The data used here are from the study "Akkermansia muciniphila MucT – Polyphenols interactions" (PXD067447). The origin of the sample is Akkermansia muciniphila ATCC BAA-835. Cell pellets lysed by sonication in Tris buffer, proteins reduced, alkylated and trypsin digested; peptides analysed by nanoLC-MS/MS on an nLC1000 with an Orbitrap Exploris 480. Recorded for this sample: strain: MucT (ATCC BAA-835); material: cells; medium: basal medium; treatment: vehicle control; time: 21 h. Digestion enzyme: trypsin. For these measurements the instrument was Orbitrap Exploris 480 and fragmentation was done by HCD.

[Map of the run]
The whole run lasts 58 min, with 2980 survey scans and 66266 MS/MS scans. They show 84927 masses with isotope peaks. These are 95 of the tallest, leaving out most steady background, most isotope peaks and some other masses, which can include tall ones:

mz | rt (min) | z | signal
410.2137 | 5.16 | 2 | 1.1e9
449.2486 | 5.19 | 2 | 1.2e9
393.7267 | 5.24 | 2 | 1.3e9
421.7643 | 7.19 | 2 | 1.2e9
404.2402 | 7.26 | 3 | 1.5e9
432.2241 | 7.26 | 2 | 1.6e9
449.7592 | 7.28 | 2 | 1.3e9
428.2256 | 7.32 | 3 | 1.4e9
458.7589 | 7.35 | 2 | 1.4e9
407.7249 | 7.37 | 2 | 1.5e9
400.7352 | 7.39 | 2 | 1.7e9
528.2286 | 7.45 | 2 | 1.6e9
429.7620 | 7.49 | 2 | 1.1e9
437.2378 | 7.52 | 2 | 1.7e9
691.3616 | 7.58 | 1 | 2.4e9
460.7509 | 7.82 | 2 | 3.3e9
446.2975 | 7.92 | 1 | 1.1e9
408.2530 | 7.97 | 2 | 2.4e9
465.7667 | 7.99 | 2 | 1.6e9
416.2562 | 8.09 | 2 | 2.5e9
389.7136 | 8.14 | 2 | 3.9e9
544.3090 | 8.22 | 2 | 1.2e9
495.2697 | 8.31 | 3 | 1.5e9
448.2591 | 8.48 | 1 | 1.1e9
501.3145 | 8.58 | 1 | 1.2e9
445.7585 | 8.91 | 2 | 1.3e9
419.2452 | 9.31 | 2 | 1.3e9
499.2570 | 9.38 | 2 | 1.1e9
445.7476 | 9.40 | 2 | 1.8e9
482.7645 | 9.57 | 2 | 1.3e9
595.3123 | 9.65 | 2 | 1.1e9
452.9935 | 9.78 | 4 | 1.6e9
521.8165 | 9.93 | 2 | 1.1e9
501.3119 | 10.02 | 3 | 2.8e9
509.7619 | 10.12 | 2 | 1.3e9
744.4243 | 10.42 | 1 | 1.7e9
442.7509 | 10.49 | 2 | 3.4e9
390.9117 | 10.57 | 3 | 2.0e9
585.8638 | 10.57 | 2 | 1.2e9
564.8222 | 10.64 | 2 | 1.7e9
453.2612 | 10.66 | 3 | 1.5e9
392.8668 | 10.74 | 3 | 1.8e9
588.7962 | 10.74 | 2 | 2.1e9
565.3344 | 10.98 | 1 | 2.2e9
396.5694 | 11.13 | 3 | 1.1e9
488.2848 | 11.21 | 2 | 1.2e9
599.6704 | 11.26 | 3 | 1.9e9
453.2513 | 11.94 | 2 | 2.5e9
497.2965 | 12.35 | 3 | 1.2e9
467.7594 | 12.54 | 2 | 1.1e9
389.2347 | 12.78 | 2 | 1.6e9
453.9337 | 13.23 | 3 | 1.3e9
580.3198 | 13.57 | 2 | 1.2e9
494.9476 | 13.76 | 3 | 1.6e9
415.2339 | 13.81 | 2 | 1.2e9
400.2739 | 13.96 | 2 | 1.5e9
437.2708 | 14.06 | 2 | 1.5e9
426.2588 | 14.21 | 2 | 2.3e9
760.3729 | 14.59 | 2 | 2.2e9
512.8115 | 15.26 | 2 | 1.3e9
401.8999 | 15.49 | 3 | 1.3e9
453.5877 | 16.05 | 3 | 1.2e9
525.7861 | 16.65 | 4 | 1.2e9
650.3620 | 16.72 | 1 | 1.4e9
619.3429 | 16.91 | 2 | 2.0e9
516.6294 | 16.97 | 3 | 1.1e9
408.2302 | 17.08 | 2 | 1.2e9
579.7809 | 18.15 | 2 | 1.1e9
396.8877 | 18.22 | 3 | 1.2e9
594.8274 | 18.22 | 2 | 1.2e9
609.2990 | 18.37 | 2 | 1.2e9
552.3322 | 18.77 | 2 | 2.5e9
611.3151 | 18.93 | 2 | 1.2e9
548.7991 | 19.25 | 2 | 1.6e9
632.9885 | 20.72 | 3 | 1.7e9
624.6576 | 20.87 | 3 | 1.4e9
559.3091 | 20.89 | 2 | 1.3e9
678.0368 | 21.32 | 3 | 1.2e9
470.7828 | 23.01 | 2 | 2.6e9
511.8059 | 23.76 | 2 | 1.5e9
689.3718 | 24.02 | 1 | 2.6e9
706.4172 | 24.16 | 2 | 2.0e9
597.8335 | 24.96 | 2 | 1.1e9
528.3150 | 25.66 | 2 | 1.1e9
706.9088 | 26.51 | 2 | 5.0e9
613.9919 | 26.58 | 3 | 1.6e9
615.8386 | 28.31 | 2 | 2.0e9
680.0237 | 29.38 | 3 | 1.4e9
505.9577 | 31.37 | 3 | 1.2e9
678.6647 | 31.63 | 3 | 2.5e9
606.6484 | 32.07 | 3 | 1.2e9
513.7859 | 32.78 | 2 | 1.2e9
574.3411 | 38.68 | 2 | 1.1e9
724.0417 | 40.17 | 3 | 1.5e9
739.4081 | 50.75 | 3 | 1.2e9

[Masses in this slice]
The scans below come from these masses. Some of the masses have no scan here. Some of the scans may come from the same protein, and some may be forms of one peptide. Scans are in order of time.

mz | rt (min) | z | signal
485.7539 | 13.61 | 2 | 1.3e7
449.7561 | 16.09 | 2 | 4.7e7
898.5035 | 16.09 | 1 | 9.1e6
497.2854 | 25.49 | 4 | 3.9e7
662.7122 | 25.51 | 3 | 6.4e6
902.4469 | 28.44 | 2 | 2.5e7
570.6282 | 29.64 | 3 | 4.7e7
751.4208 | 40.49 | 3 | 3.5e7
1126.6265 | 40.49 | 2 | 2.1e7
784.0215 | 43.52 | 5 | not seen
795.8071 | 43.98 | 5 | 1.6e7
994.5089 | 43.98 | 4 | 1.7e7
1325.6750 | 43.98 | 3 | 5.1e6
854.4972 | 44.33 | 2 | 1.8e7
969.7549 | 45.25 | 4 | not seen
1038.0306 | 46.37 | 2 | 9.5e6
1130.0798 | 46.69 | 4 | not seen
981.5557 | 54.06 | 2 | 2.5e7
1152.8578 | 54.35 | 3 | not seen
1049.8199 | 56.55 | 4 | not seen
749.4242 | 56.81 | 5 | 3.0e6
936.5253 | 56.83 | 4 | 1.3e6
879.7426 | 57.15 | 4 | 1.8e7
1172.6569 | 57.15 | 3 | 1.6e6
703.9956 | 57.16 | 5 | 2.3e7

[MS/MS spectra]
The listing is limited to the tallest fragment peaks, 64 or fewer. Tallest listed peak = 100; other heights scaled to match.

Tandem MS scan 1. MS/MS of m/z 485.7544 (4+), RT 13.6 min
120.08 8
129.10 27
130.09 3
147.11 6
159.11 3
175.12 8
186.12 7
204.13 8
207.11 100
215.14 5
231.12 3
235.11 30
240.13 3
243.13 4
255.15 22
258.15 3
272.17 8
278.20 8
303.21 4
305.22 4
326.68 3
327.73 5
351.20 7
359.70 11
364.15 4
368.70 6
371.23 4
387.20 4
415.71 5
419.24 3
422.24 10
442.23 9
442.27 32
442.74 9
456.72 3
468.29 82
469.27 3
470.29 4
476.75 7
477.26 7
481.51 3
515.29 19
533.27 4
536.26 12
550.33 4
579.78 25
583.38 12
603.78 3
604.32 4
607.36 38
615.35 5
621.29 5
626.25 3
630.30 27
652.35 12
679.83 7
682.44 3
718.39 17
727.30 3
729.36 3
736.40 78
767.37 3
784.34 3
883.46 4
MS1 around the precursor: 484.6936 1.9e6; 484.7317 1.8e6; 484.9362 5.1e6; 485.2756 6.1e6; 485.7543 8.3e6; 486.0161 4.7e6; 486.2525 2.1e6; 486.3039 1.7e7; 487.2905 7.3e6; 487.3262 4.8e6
Fragment ions: nothing assigned
Peptide call: unassigned

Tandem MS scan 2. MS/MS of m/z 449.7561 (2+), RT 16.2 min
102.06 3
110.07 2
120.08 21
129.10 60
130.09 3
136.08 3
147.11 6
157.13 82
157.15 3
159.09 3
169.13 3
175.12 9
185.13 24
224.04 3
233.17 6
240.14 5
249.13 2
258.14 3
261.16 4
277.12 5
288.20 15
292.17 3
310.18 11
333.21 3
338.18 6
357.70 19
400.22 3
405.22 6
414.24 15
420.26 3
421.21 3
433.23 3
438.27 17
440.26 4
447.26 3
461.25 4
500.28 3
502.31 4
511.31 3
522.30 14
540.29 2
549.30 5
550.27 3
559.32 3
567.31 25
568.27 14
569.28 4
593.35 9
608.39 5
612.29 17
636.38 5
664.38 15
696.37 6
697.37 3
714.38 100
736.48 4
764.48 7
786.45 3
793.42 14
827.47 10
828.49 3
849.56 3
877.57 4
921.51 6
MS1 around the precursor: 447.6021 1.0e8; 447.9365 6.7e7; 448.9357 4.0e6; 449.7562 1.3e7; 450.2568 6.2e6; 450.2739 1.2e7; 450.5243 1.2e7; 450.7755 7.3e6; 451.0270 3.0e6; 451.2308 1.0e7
Fragment ions: [(147.11, "y1"), (310.18, "y2"), (438.27, "y3"), (567.31, "y4"), (714.38, "y5"), (357.70, "y5²⁺"), (827.47, "y6"), (414.24, "y6²⁺"), (185.13, "b2"), (129.10, "y1-H2O"), (130.09, "y1-NH3"), (292.17, "y2-H2O"), (420.26, "y3-H2O"), (549.30, "y4-H2O"), (696.37, "y5-H2O"), (157.13, "a2"), (233.17, "internal LF-CO"), (240.14, "internal EK-H2O"), (249.13, "internal FE-CO"), (258.14, "internal EK"), (261.16, "internal LF"), (277.12, "internal FE"), (405.22, "internal FEK"), (421.21, "internal EKY"), (102.06, "imm. E"), (120.08, "imm. F"), (136.08, "imm. Y")]
Peptide call: ALFEKYK [99%]
Likely co-fragmented peptide: LKSRPVPVKEAAALYR, charge 4, m/z 450.27; its peaks: y1 175.12, y2 338.18, y4 522.30, y5 593.35, y6 664.38, y7 793.42, y8 921.51

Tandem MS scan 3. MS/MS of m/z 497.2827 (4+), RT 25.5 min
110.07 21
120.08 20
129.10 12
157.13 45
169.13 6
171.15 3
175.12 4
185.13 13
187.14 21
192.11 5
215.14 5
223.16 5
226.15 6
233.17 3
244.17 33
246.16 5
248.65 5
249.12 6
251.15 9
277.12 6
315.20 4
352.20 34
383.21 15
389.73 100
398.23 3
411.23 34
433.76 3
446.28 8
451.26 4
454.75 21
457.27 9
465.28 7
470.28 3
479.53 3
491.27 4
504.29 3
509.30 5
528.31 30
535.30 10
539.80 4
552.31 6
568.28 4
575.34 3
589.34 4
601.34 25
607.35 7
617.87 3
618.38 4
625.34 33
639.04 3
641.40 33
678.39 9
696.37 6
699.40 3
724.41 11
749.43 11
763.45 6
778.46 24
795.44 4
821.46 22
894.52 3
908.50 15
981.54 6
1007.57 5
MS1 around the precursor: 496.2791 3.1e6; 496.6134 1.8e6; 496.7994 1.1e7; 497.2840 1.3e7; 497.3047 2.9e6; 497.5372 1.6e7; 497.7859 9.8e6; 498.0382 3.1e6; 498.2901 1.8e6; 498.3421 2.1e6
Fragment ions: [(175.12, "y1"), (246.16, "y2"), (383.21, "y3"), (192.11, "y3²⁺"), (248.65, "y4²⁺"), (625.34, "y5"), (724.41, "y6"), (821.46, "y7"), (411.23, "y7²⁺"), (908.50, "y8"), (454.75, "y8²⁺"), (1007.57, "y9"), (504.29, "y9²⁺"), (617.87, "y11²⁺"), (699.40, "y12²⁺"), (763.45, "y13²⁺"), (509.30, "y13³⁺"), (552.31, "y14³⁺"), (601.34, "y15³⁺"), (451.26, "y15⁴⁺"), (639.04, "y16³⁺"), (479.53, "y16⁴⁺"), (185.13, "b2"), (589.34, "b5"), (535.30, "b14³⁺"), (157.13, "a2"), (223.16, "internal LH-CO"), (249.12, "internal FE-CO"), (251.15, "internal LH"), (277.12, "internal FE"), (568.28, "internal FEKY"), (110.07, "imm. H"), (120.08, "imm. F")]
Peptide call: ALFEKYKVVSPVELHAR [90%]

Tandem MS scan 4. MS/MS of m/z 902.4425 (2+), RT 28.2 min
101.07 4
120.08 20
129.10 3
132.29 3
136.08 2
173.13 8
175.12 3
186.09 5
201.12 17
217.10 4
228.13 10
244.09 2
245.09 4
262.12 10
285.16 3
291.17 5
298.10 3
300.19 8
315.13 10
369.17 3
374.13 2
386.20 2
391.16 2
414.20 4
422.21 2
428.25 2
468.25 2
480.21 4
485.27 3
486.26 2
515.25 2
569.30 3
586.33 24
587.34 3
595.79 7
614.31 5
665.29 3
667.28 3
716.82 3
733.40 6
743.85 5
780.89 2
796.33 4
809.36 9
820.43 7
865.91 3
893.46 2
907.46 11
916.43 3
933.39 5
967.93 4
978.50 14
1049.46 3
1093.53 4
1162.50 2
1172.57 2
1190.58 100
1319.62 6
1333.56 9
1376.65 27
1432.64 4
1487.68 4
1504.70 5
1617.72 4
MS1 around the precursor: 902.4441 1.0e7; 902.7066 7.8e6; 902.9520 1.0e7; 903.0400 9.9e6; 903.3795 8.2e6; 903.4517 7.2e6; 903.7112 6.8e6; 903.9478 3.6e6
Fragment ions: [(175.12, "y1"), (586.33, "y6"), (733.40, "y7"), (820.43, "y8"), (907.46, "y9"), (978.50, "y10"), (1093.53, "y11"), (1190.58, "y12"), (595.79, "y12²⁺"), (1319.62, "y13"), (1376.65, "y14"), (1504.70, "y15"), (201.12, "b2"), (300.19, "b3"), (428.25, "b4"), (485.27, "b5"), (614.31, "b6"), (569.30, "y6-NH3"), (1172.57, "y12-H2O"), (1487.68, "y15-NH3"), (743.85, "y15-H2O²⁺"), (468.25, "b5-NH3"), (173.13, "a2"), (186.09, "internal QG"), (228.13, "internal VQ"), (285.16, "internal VQG"), (315.13, "internal QGE"), (414.20, "internal VQGE"), (101.07, "imm. Q"), (120.08, "imm. F")]
Peptide call: SLVQGEPDASSFPSGGLR [90%]
Likely co-fragmented peptide: FNEDCYCTIGQVGNTQHMNEMSGK, charge 3, m/z 902.71; its peaks: b2 262.12, y3 291.17, b3 391.16, y4 422.21, y6 665.29, y7 796.33, y8 933.39, y10 1162.50, y12 1333.56, y13 1432.64, y15 1617.72

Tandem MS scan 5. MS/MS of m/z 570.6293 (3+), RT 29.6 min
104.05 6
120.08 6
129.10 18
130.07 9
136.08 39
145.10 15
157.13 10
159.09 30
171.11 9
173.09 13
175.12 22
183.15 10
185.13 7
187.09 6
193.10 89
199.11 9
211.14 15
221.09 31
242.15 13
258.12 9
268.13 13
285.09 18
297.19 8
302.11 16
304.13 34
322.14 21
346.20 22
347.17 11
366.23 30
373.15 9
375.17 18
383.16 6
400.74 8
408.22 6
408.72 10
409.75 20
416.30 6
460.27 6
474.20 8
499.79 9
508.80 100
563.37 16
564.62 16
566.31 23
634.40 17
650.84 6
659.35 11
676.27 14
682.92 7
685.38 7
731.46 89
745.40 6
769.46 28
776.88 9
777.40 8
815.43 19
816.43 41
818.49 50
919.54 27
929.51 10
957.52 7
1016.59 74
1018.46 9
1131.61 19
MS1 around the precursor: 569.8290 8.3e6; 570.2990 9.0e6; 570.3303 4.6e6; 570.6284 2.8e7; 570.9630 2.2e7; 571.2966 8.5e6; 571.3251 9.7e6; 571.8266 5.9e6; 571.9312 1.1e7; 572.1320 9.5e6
Fragment ions: [(175.12, "y1"), (416.30, "y3"), (563.37, "y4"), (634.40, "y5"), (731.46, "y6"), (366.23, "y6²⁺"), (818.49, "y7"), (409.75, "y7²⁺"), (919.54, "y8"), (460.27, "y8²⁺"), (1016.59, "y9"), (508.80, "y9²⁺"), (1131.61, "y10"), (566.31, "y10²⁺"), (659.35, "y11²⁺"), (745.40, "y13²⁺"), (221.09, "b2"), (322.14, "b3"), (400.74, "y7-H2O²⁺"), (499.79, "y9-H2O²⁺"), (650.84, "y11-NH3²⁺"), (304.13, "b3-H2O"), (375.17, "b4-H2O"), (676.27, "b6-H2O"), (193.10, "a2"), (564.62, "parent-H2O³⁺"), (145.10, "internal TA-CO"), (171.11, "internal PT-CO"), (173.09, "internal TA"), (199.11, "internal PT"), (258.12, "internal AW"), (302.11, "internal WD"), (373.15, "internal AWD"), (474.20, "internal TAWD"), (120.08, "imm. F"), (136.08, "imm. Y"), (159.09, "imm. W")]
Peptide call: GYTAWDPTSPAFIKR [99%]

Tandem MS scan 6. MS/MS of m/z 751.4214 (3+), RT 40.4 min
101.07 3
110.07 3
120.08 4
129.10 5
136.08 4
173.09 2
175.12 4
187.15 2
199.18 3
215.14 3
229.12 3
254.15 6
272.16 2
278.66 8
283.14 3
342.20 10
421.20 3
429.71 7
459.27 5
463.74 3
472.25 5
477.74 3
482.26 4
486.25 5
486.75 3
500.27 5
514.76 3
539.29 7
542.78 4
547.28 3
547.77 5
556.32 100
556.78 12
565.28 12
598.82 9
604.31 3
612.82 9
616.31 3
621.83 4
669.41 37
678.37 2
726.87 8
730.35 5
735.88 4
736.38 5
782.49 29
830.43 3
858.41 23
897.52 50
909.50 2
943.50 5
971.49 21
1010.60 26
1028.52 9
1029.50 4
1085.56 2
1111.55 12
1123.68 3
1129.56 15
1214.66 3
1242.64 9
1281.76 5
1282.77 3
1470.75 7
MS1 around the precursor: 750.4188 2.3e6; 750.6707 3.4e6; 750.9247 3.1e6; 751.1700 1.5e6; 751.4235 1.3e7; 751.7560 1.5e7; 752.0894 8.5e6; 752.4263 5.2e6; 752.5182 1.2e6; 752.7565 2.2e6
Fragment ions: [(175.12, "y1"), (459.27, "y4"), (556.32, "y5"), (278.66, "y5²⁺"), (669.41, "y6"), (782.49, "y7"), (897.52, "y8"), (1010.60, "y9"), (1123.68, "y10"), (1281.76, "y12"), (173.09, "b2"), (616.31, "b6"), (730.35, "b7"), (858.41, "b8"), (429.71, "b8²⁺"), (971.49, "b9"), (486.25, "b9²⁺"), (1028.52, "b10"), (514.76, "b10²⁺"), (1129.56, "b11"), (565.28, "b11²⁺"), (1242.64, "b12"), (621.83, "b12²⁺"), (678.37, "b13²⁺"), (1470.75, "b14"), (735.88, "b14²⁺"), (539.29, "y5-NH3"), (421.20, "b8-NH3²⁺"), (477.74, "b9-NH3²⁺"), (1111.55, "b11-H2O"), (556.78, "b11-NH3²⁺"), (612.82, "b12-H2O²⁺"), (726.87, "b14-H2O²⁺"), (943.50, "a9"), (187.15, "internal TL-CO"), (215.14, "internal TL"), (229.12, "internal LD"), (254.15, "internal IGT-H2O"), (272.16, "internal IGT"), (283.14, "internal PGQ"), (342.20, "internal LLD"), (101.07, "imm. Q"), (736.38, "b14²⁺+i")]
Peptide call: ATTDRANQIGTLLDILPGQVR [99%]

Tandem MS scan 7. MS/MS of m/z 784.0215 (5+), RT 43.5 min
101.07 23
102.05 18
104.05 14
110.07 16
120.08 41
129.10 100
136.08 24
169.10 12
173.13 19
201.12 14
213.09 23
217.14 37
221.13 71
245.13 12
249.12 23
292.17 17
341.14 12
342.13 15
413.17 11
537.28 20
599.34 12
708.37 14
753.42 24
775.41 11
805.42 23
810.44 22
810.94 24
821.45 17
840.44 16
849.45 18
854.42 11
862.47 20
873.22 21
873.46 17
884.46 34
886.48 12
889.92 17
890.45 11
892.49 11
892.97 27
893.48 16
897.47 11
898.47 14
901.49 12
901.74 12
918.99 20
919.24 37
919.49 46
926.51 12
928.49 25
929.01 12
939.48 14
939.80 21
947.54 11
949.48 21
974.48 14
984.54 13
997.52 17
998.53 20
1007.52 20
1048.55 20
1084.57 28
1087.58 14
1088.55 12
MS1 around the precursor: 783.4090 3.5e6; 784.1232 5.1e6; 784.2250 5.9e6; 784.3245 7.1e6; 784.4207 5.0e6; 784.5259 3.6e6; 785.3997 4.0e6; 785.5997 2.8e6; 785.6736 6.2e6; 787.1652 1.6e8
Fragment ions: nothing assigned
Peptide call: unassigned

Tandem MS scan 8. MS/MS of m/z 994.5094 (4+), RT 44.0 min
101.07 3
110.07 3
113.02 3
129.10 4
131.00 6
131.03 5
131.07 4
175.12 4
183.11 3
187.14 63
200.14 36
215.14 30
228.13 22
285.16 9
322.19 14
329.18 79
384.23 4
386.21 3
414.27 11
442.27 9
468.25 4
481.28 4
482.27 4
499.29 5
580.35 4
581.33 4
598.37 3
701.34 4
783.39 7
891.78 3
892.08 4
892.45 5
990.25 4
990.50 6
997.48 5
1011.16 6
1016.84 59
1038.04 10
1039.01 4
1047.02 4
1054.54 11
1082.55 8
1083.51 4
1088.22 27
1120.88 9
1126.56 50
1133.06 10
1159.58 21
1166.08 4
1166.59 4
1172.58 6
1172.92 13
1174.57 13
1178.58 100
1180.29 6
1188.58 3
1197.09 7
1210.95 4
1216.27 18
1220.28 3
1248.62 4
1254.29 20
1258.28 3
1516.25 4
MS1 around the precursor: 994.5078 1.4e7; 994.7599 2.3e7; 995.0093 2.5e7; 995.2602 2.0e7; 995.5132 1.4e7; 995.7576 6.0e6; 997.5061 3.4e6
Fragment ions: [(175.12, "y1"), (322.19, "y2"), (1038.04, "y17²⁺"), (1174.57, "y20²⁺"), (783.39, "y20³⁺"), (891.78, "y23³⁺"), (1016.84, "y26³⁺"), (1054.54, "y27³⁺"), (1088.22, "y28³⁺"), (1159.58, "y30³⁺"), (1178.58, "y31³⁺"), (1216.27, "y32³⁺"), (1254.29, "y33³⁺"), (215.14, "b2"), (329.18, "b3"), (442.27, "b4"), (499.29, "b5"), (1126.56, "b31³⁺"), (1166.08, "y20-NH3²⁺"), (1516.25, "y26-NH3²⁺"), (481.28, "b5-H2O"), (482.27, "b5-NH3"), (580.35, "b6-H2O"), (581.33, "b6-NH3"), (187.14, "a2"), (414.27, "a4"), (990.25, "parent-NH3⁴⁺"), (200.14, "internal IN-CO"), (228.13, "internal IN"), (285.16, "internal NIG"), (384.23, "internal NIGV"), (701.34, "internal PMFPLD"), (990.50, "parent-NH3⁴⁺+i")]
Peptide call: TINIGVDTLPMFPLDASDRNRTSPFAFTGNKFEFR [90%]

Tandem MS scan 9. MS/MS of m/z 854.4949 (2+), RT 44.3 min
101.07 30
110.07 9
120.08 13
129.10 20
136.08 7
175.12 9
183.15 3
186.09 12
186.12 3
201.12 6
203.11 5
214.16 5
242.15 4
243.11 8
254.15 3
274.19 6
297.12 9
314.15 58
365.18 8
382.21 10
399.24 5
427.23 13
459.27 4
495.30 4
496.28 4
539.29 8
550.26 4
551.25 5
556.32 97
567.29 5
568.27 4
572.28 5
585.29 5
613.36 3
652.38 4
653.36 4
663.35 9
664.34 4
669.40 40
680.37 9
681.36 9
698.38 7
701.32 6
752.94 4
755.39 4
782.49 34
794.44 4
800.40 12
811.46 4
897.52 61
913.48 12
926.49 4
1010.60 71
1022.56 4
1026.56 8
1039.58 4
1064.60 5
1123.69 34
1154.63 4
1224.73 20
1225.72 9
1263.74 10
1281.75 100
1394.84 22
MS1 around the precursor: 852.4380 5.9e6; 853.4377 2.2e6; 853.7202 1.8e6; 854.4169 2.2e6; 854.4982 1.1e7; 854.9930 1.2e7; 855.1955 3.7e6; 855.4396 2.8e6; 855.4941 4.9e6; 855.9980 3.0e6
Against scan 6, the neutral mass is about 544.27 Da lighter. Recurring here: that scan's y4, y5, y6, y7, y8, y9, y10 and y12. Shifted by that mass: that scan's b7 to 186.09 (b2 here), b8 to 314.15 (b3 here), b9 to 427.23 (b4 here), b12 to 698.38 (b7 here), b14 to 926.49 (b9 here).
Fragment ions: [(175.12, "y1"), (274.19, "y2"), (459.27, "y4"), (556.32, "y5"), (669.40, "y6"), (782.49, "y7"), (897.52, "y8"), (1010.60, "y9"), (1123.69, "y10"), (1224.73, "y11"), (1281.75, "y12"), (1394.84, "y13"), (186.09, "b2"), (314.15, "b3"), (427.23, "b4"), (698.38, "b7"), (926.49, "b9"), (1039.58, "b10"), (539.29, "y5-NH3"), (652.38, "y6-NH3"), (1263.74, "y12-H2O"), (297.12, "b3-NH3"), (567.29, "b6-H2O"), (568.27, "b6-NH3"), (680.37, "b7-H2O"), (681.36, "b7-NH3"), (794.44, "b8-NH3"), (1022.56, "b10-NH3"), (399.24, "a4"), (214.16, "internal QI-CO"), (242.15, "internal QI"), (243.11, "internal NQ"), (382.21, "internal PGQV"), (101.07, "imm. Q")]
Peptide call: ANQIGTLLDILPGQVR [99%]
Likely co-fragmented peptide: VPSKEEIAPIVNEQLIVEFYSR, charge 3, m/z 854.13; its peaks: y4 572.28, y5 701.32, y6 800.40, y7 913.48, y8 1026.56, b10 1064.60, y9 1154.63

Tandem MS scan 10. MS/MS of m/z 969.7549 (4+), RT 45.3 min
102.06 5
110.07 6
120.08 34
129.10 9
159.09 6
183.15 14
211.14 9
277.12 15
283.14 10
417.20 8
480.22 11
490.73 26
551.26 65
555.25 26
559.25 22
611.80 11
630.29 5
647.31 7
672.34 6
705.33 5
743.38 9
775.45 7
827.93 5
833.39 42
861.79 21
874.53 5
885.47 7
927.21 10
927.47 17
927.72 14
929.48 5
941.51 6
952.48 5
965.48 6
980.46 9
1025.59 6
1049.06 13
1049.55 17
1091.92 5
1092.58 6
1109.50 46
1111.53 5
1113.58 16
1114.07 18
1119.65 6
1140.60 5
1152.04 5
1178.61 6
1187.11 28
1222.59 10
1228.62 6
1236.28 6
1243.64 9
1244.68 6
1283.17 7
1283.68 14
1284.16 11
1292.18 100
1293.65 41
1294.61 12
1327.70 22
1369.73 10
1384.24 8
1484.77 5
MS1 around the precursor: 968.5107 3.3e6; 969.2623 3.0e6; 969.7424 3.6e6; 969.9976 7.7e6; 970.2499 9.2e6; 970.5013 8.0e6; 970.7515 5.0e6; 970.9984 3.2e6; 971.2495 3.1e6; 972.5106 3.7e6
Fragment ions: [(775.45, "y6"), (874.53, "y7"), (1369.73, "y11"), (1484.77, "y12"), (827.93, "y14²⁺"), (941.51, "y16²⁺"), (1049.06, "y18²⁺"), (1113.58, "y19²⁺"), (1187.11, "y20²⁺"), (1243.64, "y21²⁺"), (1292.18, "y22²⁺"), (861.79, "y22³⁺"), (1327.70, "y23²⁺"), (885.47, "y23³⁺"), (1384.24, "y24²⁺"), (480.22, "b4"), (551.26, "b5"), (705.33, "b7"), (833.39, "b8"), (417.20, "b8²⁺"), (980.46, "b9"), (490.73, "b9²⁺"), (1109.50, "b10"), (555.25, "b10²⁺"), (1222.59, "b11"), (611.80, "b11²⁺"), (647.31, "b12²⁺"), (1111.53, "b20²⁺"), (129.10, "y1-H2O"), (1178.61, "y20-NH3²⁺"), (1283.17, "y22-H2O²⁺"), (1283.68, "y22-NH3²⁺"), (630.29, "b6-H2O"), (743.38, "b14-H2O²⁺"), (965.48, "parent-NH3⁴⁺"), (183.15, "internal PI-CO"), (211.14, "internal PI"), (277.12, "internal FE"), (283.14, "internal PGQ"), (559.25, "internal PGQFE"), (672.34, "internal PGQFEI"), (102.06, "imm. E"), (110.07, "imm. H"), (120.08, "imm. F")]
Peptide call: HNEVAPGQFEIAPIFESQNLAVDHNMLVMEVLRK [90%]

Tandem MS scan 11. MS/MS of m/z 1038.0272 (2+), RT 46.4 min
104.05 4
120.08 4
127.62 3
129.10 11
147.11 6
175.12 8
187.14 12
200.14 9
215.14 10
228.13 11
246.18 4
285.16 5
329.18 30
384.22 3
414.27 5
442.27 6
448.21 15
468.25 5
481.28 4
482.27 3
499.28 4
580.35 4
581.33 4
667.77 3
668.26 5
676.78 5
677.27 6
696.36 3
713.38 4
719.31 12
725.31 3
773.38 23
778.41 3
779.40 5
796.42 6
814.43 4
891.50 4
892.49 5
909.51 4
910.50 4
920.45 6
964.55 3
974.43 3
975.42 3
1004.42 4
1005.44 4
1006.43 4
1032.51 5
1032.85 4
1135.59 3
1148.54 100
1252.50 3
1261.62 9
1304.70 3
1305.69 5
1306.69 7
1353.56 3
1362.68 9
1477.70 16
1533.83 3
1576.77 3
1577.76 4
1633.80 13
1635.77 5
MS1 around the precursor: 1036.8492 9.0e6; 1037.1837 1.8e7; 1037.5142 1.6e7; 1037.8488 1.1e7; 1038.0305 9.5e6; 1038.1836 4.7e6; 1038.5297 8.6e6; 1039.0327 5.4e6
Compared with scan 8, the neutral mass is about 1899.97 Da lighter. Shared peaks include scan 8's b2, b3, b4 and y1.
Fragment ions: [(175.12, "y1"), (448.21, "y4"), (773.38, "y7"), (920.45, "y8"), (1148.54, "y10"), (1261.62, "y11"), (1362.68, "y12"), (1477.70, "y13"), (1576.77, "y14"), (1633.80, "y15"), (215.14, "b2"), (329.18, "b3"), (442.27, "b4"), (713.38, "b7"), (814.43, "b8"), (481.28, "b5-H2O"), (580.35, "b6-H2O"), (581.33, "b6-NH3"), (796.42, "b8-H2O"), (909.51, "b9-H2O"), (910.50, "b9-NH3"), (187.14, "a2"), (414.27, "a4"), (200.14, "internal IN-CO"), (228.13, "internal IN"), (285.16, "internal NIG"), (384.22, "internal NIGV"), (104.05, "imm. M"), (120.08, "imm. F"), (1577.76, "y14+i")]
Peptide call: TINIGVDTLPMFPLDASDR [99%]

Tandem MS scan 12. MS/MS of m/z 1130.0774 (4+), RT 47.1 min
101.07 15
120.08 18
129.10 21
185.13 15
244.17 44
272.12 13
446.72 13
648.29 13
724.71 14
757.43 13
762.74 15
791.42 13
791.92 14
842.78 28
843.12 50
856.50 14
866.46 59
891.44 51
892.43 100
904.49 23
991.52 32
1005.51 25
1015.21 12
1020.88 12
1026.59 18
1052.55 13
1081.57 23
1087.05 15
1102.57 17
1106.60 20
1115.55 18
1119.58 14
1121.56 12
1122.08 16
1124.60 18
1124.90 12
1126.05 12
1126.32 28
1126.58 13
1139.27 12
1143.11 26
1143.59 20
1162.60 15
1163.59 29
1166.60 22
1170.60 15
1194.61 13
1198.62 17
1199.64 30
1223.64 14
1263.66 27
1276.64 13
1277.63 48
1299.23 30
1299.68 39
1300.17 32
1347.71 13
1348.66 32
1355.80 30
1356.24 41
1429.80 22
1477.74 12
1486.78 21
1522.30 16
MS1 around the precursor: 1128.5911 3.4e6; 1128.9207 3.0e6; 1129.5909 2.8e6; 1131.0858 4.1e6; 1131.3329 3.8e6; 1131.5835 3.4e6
Fragment ions: nothing assigned
Peptide call: no confident match

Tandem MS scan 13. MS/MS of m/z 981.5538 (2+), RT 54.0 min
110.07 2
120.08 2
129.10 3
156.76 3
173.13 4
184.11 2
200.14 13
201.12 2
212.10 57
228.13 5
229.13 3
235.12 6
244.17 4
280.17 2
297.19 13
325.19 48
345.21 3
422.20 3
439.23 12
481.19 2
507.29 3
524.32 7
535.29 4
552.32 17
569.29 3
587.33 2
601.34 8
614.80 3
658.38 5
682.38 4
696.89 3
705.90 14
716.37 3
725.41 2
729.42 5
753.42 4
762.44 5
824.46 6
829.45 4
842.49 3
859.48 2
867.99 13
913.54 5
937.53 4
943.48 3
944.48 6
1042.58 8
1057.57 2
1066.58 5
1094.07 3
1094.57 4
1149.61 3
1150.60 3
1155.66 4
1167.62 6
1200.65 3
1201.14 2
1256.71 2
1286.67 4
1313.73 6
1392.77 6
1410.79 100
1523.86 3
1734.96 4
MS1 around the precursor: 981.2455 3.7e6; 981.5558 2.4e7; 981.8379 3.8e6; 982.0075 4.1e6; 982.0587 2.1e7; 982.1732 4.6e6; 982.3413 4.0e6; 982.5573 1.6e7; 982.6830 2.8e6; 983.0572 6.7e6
Fragment ions: [(244.17, "y2"), (345.21, "y3"), (587.33, "y5"), (658.38, "y6"), (729.42, "y7"), (842.49, "y8"), (913.54, "y9"), (1042.58, "y10"), (1155.66, "y11"), (1256.71, "y12"), (1313.73, "y13"), (1410.79, "y14"), (705.90, "y14²⁺"), (1523.86, "y15"), (762.44, "y15²⁺"), (1734.96, "y17"), (867.99, "y17²⁺"), (228.13, "b2"), (325.19, "b3"), (439.23, "b4"), (552.32, "b5"), (129.10, "y1-H2O"), (1392.77, "y14-H2O"), (696.89, "y14-H2O²⁺"), (859.48, "y17-NH3²⁺"), (422.20, "b4-NH3"), (535.29, "b5-NH3"), (200.14, "a2"), (297.19, "a3"), (524.32, "a5"), (184.11, "internal PN-CO"), (212.10, "internal PN"), (569.29, "internal PGTIEA")]
Peptide call: NLPNIPGTIEALAALETPK [99%]

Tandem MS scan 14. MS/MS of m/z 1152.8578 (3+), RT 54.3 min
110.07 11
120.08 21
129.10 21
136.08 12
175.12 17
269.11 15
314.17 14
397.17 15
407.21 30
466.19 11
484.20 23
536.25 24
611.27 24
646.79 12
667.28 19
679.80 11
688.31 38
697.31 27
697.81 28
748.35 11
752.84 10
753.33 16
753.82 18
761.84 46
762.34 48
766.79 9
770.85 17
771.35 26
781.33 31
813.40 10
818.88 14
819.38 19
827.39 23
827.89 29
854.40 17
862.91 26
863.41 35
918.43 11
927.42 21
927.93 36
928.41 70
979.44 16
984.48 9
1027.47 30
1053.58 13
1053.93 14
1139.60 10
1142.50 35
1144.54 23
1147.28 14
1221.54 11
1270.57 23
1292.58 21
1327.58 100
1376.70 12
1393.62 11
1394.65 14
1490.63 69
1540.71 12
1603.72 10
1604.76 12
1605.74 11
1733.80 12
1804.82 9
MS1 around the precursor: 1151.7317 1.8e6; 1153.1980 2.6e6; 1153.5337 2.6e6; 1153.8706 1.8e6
Fragment ions: [(175.12, "y1"), (407.21, "y3"), (536.25, "y4"), (667.28, "y5"), (781.33, "y6"), (928.41, "y7"), (1027.47, "y8"), (1142.50, "y9"), (1270.57, "y10"), (1327.58, "y11"), (1490.63, "y12"), (1603.72, "y13"), (269.11, "b2"), (484.20, "b4"), (979.44, "b9"), (1221.54, "b12"), (611.27, "b12²⁺"), (1292.58, "b13"), (646.79, "b13²⁺"), (1393.62, "b14"), (697.31, "b14²⁺"), (1540.71, "b15"), (770.85, "b15²⁺"), (827.39, "b16²⁺"), (862.91, "b17²⁺"), (927.42, "b18²⁺"), (466.19, "b4-H2O"), (688.31, "b14-H2O²⁺"), (761.84, "b15-H2O²⁺"), (762.34, "b15-NH3²⁺"), (818.88, "b16-NH3²⁺"), (854.40, "b17-NH3²⁺"), (918.43, "b18-H2O²⁺"), (314.17, "internal IAE"), (397.17, "internal PPSD"), (110.07, "imm. H"), (120.08, "imm. F"), (136.08, "imm. Y"), (697.81, "b14²⁺+i"), (771.35, "b15²⁺+i"), (819.38, "b16-NH3²⁺+i"), (827.89, "b16²⁺+i"), (863.41, "b17²⁺+i"), (927.93, "b18²⁺+i")]
Peptide call: MHTNPPSDVGNAATFIAEIYGQDVFNMETMR [99%]

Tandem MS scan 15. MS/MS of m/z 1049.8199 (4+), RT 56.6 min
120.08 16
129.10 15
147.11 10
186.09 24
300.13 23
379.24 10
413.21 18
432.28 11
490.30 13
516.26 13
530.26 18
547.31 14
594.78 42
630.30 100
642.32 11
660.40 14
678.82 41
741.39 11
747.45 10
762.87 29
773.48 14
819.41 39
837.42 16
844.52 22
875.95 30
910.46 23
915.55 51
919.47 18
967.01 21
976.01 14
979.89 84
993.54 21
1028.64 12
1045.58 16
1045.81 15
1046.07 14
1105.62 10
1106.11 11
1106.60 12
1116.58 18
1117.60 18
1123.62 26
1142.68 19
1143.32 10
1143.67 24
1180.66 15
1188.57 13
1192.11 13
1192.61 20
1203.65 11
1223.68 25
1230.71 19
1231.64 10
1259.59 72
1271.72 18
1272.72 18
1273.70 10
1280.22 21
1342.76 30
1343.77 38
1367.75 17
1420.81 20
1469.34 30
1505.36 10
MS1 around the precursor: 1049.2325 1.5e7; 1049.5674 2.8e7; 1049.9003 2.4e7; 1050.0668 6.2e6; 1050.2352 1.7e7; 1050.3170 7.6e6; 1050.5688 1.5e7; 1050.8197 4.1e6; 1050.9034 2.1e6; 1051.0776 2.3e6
Fragment ions: [(147.11, "y1"), (490.30, "y5"), (747.45, "y7"), (1230.71, "y11"), (993.54, "y18²⁺"), (1123.62, "y20²⁺"), (1223.68, "y22²⁺"), (1280.22, "y23²⁺"), (1420.81, "y26²⁺"), (1469.34, "y27²⁺"), (979.89, "y27³⁺"), (530.26, "b10²⁺"), (594.78, "b11²⁺"), (1259.59, "b12"), (630.30, "b12²⁺"), (678.82, "b13²⁺"), (762.87, "b15²⁺"), (819.41, "b16²⁺"), (875.95, "b17²⁺"), (919.47, "b18²⁺"), (976.01, "b19²⁺"), (1192.11, "b23²⁺"), (129.10, "y1-H2O"), (1271.72, "y23-NH3²⁺"), (910.46, "b18-H2O²⁺"), (967.01, "b19-H2O²⁺"), (379.24, "internal PPAI"), (120.08, "imm. F"), (1192.61, "b23²⁺+i")]
Peptide call: SGNEHRLGAHEAPPAIISIFLGDLLDEIIEQIEKGGTKK [90%]

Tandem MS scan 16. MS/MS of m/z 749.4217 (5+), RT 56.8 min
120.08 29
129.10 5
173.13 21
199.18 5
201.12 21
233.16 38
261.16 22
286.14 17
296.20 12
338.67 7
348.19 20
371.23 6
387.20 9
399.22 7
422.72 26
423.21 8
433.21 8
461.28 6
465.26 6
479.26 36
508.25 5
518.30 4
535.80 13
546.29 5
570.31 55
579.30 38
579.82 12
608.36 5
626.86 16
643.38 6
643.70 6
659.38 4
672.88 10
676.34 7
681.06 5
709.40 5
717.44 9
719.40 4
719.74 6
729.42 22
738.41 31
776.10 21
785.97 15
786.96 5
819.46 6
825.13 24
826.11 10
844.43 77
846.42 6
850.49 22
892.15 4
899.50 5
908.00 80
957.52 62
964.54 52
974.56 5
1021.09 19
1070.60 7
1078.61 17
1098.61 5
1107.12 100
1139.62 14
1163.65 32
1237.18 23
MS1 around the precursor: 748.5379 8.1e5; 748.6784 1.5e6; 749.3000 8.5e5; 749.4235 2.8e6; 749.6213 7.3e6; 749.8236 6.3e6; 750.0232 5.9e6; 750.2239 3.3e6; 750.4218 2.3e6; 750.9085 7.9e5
Fragment ions: [(717.44, "y7"), (608.36, "y11²⁺"), (672.88, "y12²⁺"), (729.42, "y13²⁺"), (785.97, "y14²⁺"), (850.49, "y15²⁺"), (908.00, "y16²⁺"), (964.54, "y17²⁺"), (1021.09, "y18²⁺"), (681.06, "y18³⁺"), (1078.61, "y19²⁺"), (719.40, "y19³⁺"), (1107.12, "y20²⁺"), (738.41, "y20³⁺"), (1163.65, "y21²⁺"), (776.10, "y21³⁺"), (1237.18, "y22²⁺"), (825.13, "y22³⁺"), (508.25, "b5"), (676.34, "b7"), (338.67, "b7²⁺"), (387.20, "b8²⁺"), (844.43, "b9"), (422.72, "b9²⁺"), (957.52, "b10"), (479.26, "b10²⁺"), (1070.60, "b11"), (535.80, "b11²⁺"), (709.40, "b14²⁺"), (1098.61, "y20-NH3²⁺"), (1139.62, "b12-H2O"), (570.31, "b12-H2O²⁺"), (626.86, "b13-H2O²⁺"), (899.50, "b18-H2O²⁺"), (173.13, "internal IS-CO"), (201.12, "internal IS"), (233.16, "internal IF-CO"), (261.16, "internal IF"), (286.14, "internal LGD"), (348.19, "internal SIF"), (371.23, "internal IEK"), (399.22, "internal LGDL"), (433.21, "internal FLGD"), (461.28, "internal ISIF"), (120.08, "imm. F"), (719.74, "y19³⁺+i")]
Peptide call: LGAHEAPPAIISIFLGDLLDEIIEQIEKGGTKKAR [99%]

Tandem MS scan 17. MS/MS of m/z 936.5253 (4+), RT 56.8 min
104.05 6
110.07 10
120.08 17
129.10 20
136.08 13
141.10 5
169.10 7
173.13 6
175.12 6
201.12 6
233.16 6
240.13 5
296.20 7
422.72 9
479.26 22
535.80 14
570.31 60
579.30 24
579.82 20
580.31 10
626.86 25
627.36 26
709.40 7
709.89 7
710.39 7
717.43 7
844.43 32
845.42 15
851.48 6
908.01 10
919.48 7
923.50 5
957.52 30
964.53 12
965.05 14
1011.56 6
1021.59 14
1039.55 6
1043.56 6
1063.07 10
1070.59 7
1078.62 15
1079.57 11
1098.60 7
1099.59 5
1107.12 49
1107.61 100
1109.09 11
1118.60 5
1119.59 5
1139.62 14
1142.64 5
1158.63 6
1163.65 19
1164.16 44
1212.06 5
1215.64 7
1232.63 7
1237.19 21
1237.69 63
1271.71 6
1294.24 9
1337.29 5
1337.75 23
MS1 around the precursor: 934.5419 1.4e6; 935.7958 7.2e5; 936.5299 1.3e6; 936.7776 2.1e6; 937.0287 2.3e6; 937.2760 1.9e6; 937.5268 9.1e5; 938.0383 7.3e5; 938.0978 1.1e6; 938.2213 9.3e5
Same neutral mass as scan 16, at another charge and at about the same time. Recurring here: scan 16's b14²⁺, y7, y16²⁺, y17²⁺, y19²⁺, y20²⁺, y21²⁺ and y22²⁺.
Fragment ions: [(175.12, "y1"), (717.43, "y7"), (908.01, "y16²⁺"), (964.53, "y17²⁺"), (1078.62, "y19²⁺"), (1107.12, "y20²⁺"), (1163.65, "y21²⁺"), (1237.19, "y22²⁺"), (844.43, "b9"), (422.72, "b9²⁺"), (957.52, "b10"), (479.26, "b10²⁺"), (1070.59, "b11"), (535.80, "b11²⁺"), (709.40, "b14²⁺"), (965.05, "b19²⁺"), (1098.60, "y20-NH3²⁺"), (1139.62, "b12-H2O"), (570.31, "b12-H2O²⁺"), (626.86, "b13-H2O²⁺"), (141.10, "internal AP-CO"), (169.10, "internal AP"), (173.13, "internal IS-CO"), (201.12, "internal IS"), (110.07, "imm. H"), (120.08, "imm. F"), (627.36, "b13-H2O²⁺+i"), (1164.16, "y21²⁺+i")]
Peptide call: LGAHEAPPAIISIFLGDLLDEIIEQIEKGGTKKAR [90%]

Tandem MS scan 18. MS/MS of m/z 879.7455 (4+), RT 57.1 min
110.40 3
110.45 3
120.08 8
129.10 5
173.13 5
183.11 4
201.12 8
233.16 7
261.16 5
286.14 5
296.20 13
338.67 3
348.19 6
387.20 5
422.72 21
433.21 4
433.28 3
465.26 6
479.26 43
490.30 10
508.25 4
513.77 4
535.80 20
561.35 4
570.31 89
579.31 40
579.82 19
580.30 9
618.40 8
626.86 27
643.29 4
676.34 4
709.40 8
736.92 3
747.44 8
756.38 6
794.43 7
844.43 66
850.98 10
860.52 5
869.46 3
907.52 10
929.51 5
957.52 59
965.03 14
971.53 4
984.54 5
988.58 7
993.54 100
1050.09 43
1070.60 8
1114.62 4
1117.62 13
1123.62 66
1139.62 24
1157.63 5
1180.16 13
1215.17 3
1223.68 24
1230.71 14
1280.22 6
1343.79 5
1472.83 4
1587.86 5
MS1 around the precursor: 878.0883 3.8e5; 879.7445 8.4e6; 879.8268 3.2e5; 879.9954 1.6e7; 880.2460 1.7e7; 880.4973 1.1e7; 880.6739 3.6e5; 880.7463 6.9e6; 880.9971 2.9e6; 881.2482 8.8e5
Compared with scan 17, this peptide measures about 227.12 Da lighter. Shared peaks include scan 17's b9, b9²⁺, b10, b10²⁺, b11, b11²⁺ and b14²⁺. Moved by the same mass, divided by the ion's charge: scan 17's y17²⁺ to 850.98 (y15²⁺ here), y20²⁺ to 993.54 (y18²⁺ here), y21²⁺ to 1050.09 (y19²⁺ here), y22²⁺ to 1123.62 (y20²⁺ here).
Fragment ions: [(433.28, "y4"), (490.30, "y5"), (618.40, "y6"), (747.44, "y7"), (860.52, "y8"), (988.58, "y9"), (1117.62, "y10"), (1230.71, "y11"), (1343.79, "y12"), (1472.83, "y13"), (736.92, "y13²⁺"), (850.98, "y15²⁺"), (907.52, "y16²⁺"), (993.54, "y18²⁺"), (1050.09, "y19²⁺"), (1123.62, "y20²⁺"), (1180.16, "y21²⁺"), (1223.68, "y22²⁺"), (1280.22, "y23²⁺"), (508.25, "b5"), (676.34, "b7"), (338.67, "b7²⁺"), (387.20, "b8²⁺"), (844.43, "b9"), (422.72, "b9²⁺"), (957.52, "b10"), (479.26, "b10²⁺"), (1070.60, "b11"), (535.80, "b11²⁺"), (1157.63, "b12"), (709.40, "b14²⁺"), (129.10, "y1-H2O"), (984.54, "y18-H2O²⁺"), (1114.62, "y20-H2O²⁺"), (1215.17, "y22-NH3²⁺"), (1139.62, "b12-H2O"), (570.31, "b12-H2O²⁺"), (626.86, "b13-H2O²⁺"), (173.13, "internal IS-CO"), (183.11, "internal IS-H2O"), (201.12, "internal IS"), (233.16, "internal IF-CO"), (261.16, "internal IF"), (286.14, "internal LGD"), (348.19, "internal SIF"), (433.21, "internal FLGD"), (120.08, "imm. F")]
Peptide call: LGAHEAPPAIISIFLGDLLDEIIEQIEKGGTKK [99%]

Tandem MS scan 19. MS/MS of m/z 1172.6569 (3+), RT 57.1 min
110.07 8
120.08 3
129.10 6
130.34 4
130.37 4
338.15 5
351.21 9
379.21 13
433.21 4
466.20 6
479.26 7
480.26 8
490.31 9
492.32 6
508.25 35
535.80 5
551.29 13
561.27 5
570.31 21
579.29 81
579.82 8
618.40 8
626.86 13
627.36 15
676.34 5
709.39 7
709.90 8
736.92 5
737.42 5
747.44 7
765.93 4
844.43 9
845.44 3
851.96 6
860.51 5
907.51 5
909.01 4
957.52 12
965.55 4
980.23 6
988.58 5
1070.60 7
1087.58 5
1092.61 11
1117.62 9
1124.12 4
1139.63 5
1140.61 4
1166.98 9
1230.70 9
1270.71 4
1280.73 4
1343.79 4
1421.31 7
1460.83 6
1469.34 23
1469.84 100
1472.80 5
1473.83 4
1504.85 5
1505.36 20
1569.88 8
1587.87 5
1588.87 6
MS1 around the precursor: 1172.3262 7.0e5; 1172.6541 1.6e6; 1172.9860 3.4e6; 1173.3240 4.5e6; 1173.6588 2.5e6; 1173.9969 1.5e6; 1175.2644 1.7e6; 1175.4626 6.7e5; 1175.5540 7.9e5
The same neutral mass as scan 18, at another charge and at about the same time. The peaks in common include that scan's y7, y8, y9, y10, y11, y12, y13²⁺ and y16²⁺.
Fragment ions: [(490.31, "y5"), (618.40, "y6"), (747.44, "y7"), (860.51, "y8"), (988.58, "y9"), (1117.62, "y10"), (1230.70, "y11"), (1343.79, "y12"), (736.92, "y13²⁺"), (907.51, "y16²⁺"), (1469.34, "y27²⁺"), (1504.85, "y28²⁺"), (379.21, "b4"), (508.25, "b5"), (579.29, "b6"), (676.34, "b7"), (844.43, "b9"), (957.52, "b10"), (479.26, "b10²⁺"), (1070.60, "b11"), (535.80, "b11²⁺"), (1270.71, "b13"), (709.39, "b14²⁺"), (765.93, "b15²⁺"), (1587.87, "b16"), (851.96, "b17²⁺"), (129.10, "y1-H2O"), (1460.83, "y27-NH3²⁺"), (561.27, "b6-H2O"), (1139.63, "b12-H2O"), (570.31, "b12-H2O²⁺"), (626.86, "b13-H2O²⁺"), (1569.88, "b16-H2O"), (351.21, "a4"), (480.26, "a5"), (551.29, "a6"), (1166.98, "parent-NH3³⁺"), (338.15, "internal AHE"), (433.21, "internal FLGD"), (492.32, "internal PPAII"), (110.07, "imm. H"), (120.08, "imm. F"), (627.36, "b13-H2O²⁺+i"), (709.90, "b14²⁺+i"), (737.42, "y13²⁺+i"), (1588.87, "b16+i")]
Peptide call: LGAHEAPPAIISIFLGDLLDEIIEQIEKGGTKK [99%]

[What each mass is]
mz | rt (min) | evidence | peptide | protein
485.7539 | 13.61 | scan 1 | unassigned | -
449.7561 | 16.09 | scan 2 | ALFEKYK | Glutamine synthetase catalytic region (B2URJ8)
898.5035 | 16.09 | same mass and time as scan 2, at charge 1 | ALFEKYK | Glutamine synthetase catalytic region (B2URJ8)
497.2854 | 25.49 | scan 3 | ALFEKYKVVSPVELHAR | Glutamine synthetase catalytic region (B2URJ8)
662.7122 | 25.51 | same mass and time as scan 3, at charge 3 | ALFEKYKVVSPVELHAR | Glutamine synthetase catalytic region (B2URJ8)
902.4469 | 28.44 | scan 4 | SLVQGEPDASSFPSGGLR | Glutamine synthetase catalytic region (B2URJ8)
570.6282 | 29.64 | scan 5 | GYTAWDPTSPAFIKR | Glutamine synthetase catalytic region (B2URJ8)
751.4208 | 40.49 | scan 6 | ATTDRANQIGTLLDILPGQVR | Glutamine synthetase catalytic region (B2URJ8)
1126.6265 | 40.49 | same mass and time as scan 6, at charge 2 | ATTDRANQIGTLLDILPGQVR | Glutamine synthetase catalytic region (B2URJ8)
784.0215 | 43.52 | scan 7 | unassigned | -
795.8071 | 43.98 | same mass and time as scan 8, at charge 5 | TINIGVDTLPMFPLDASDRNRTSPFAFTGNKFEFR | Glutamine synthetase catalytic region (B2URJ8)
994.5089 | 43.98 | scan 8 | TINIGVDTLPMFPLDASDRNRTSPFAFTGNKFEFR | Glutamine synthetase catalytic region (B2URJ8)
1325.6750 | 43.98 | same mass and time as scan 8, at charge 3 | TINIGVDTLPMFPLDASDRNRTSPFAFTGNKFEFR | Glutamine synthetase catalytic region (B2URJ8)
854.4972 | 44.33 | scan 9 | ANQIGTLLDILPGQVR | Glutamine synthetase catalytic region (B2URJ8)
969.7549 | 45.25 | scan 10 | HNEVAPGQFEIAPIFESQNLAVDHNMLVMEVLRK | Glutamine synthetase catalytic region (B2URJ8)
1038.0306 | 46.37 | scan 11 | TINIGVDTLPMFPLDASDR | Glutamine synthetase catalytic region (B2URJ8)
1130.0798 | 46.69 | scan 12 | unassigned | -
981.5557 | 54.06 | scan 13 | NLPNIPGTIEALAALETPK | Glutamine synthetase catalytic region (B2URJ8)
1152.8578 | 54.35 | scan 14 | MHTNPPSDVGNAATFIAEIYGQDVFNMETMR | Glutamine synthetase catalytic region (B2URJ8)
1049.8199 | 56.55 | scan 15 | SGNEHRLGAHEAPPAIISIFLGDLLDEIIEQIEKGGTKK | Glutamine synthetase catalytic region (B2URJ8)
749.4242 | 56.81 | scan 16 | LGAHEAPPAIISIFLGDLLDEIIEQIEKGGTKKAR | Glutamine synthetase catalytic region (B2URJ8)
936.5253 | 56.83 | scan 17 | LGAHEAPPAIISIFLGDLLDEIIEQIEKGGTKKAR | Glutamine synthetase catalytic region (B2URJ8)
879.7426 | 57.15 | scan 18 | LGAHEAPPAIISIFLGDLLDEIIEQIEKGGTKK | Glutamine synthetase catalytic region (B2URJ8)
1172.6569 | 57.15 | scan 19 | LGAHEAPPAIISIFLGDLLDEIIEQIEKGGTKK | Glutamine synthetase catalytic region (B2URJ8)
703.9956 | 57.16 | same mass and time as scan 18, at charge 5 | LGAHEAPPAIISIFLGDLLDEIIEQIEKGGTKK | Glutamine synthetase catalytic region (B2URJ8)

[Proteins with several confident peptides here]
- Scans 2, 3, 4, 5, 6, 8, 9, 10, 11, 13, 14, 15, 16, 17, 18 and 19: 14 peptides of Glutamine synthetase catalytic region (Amuc_1258, B2URJ8). These scans cover residues 1-31, 111-128, 135-149, 278-311, 387-427, 431-465, 542-560, 563-579 and 635-655 of its 703 residues.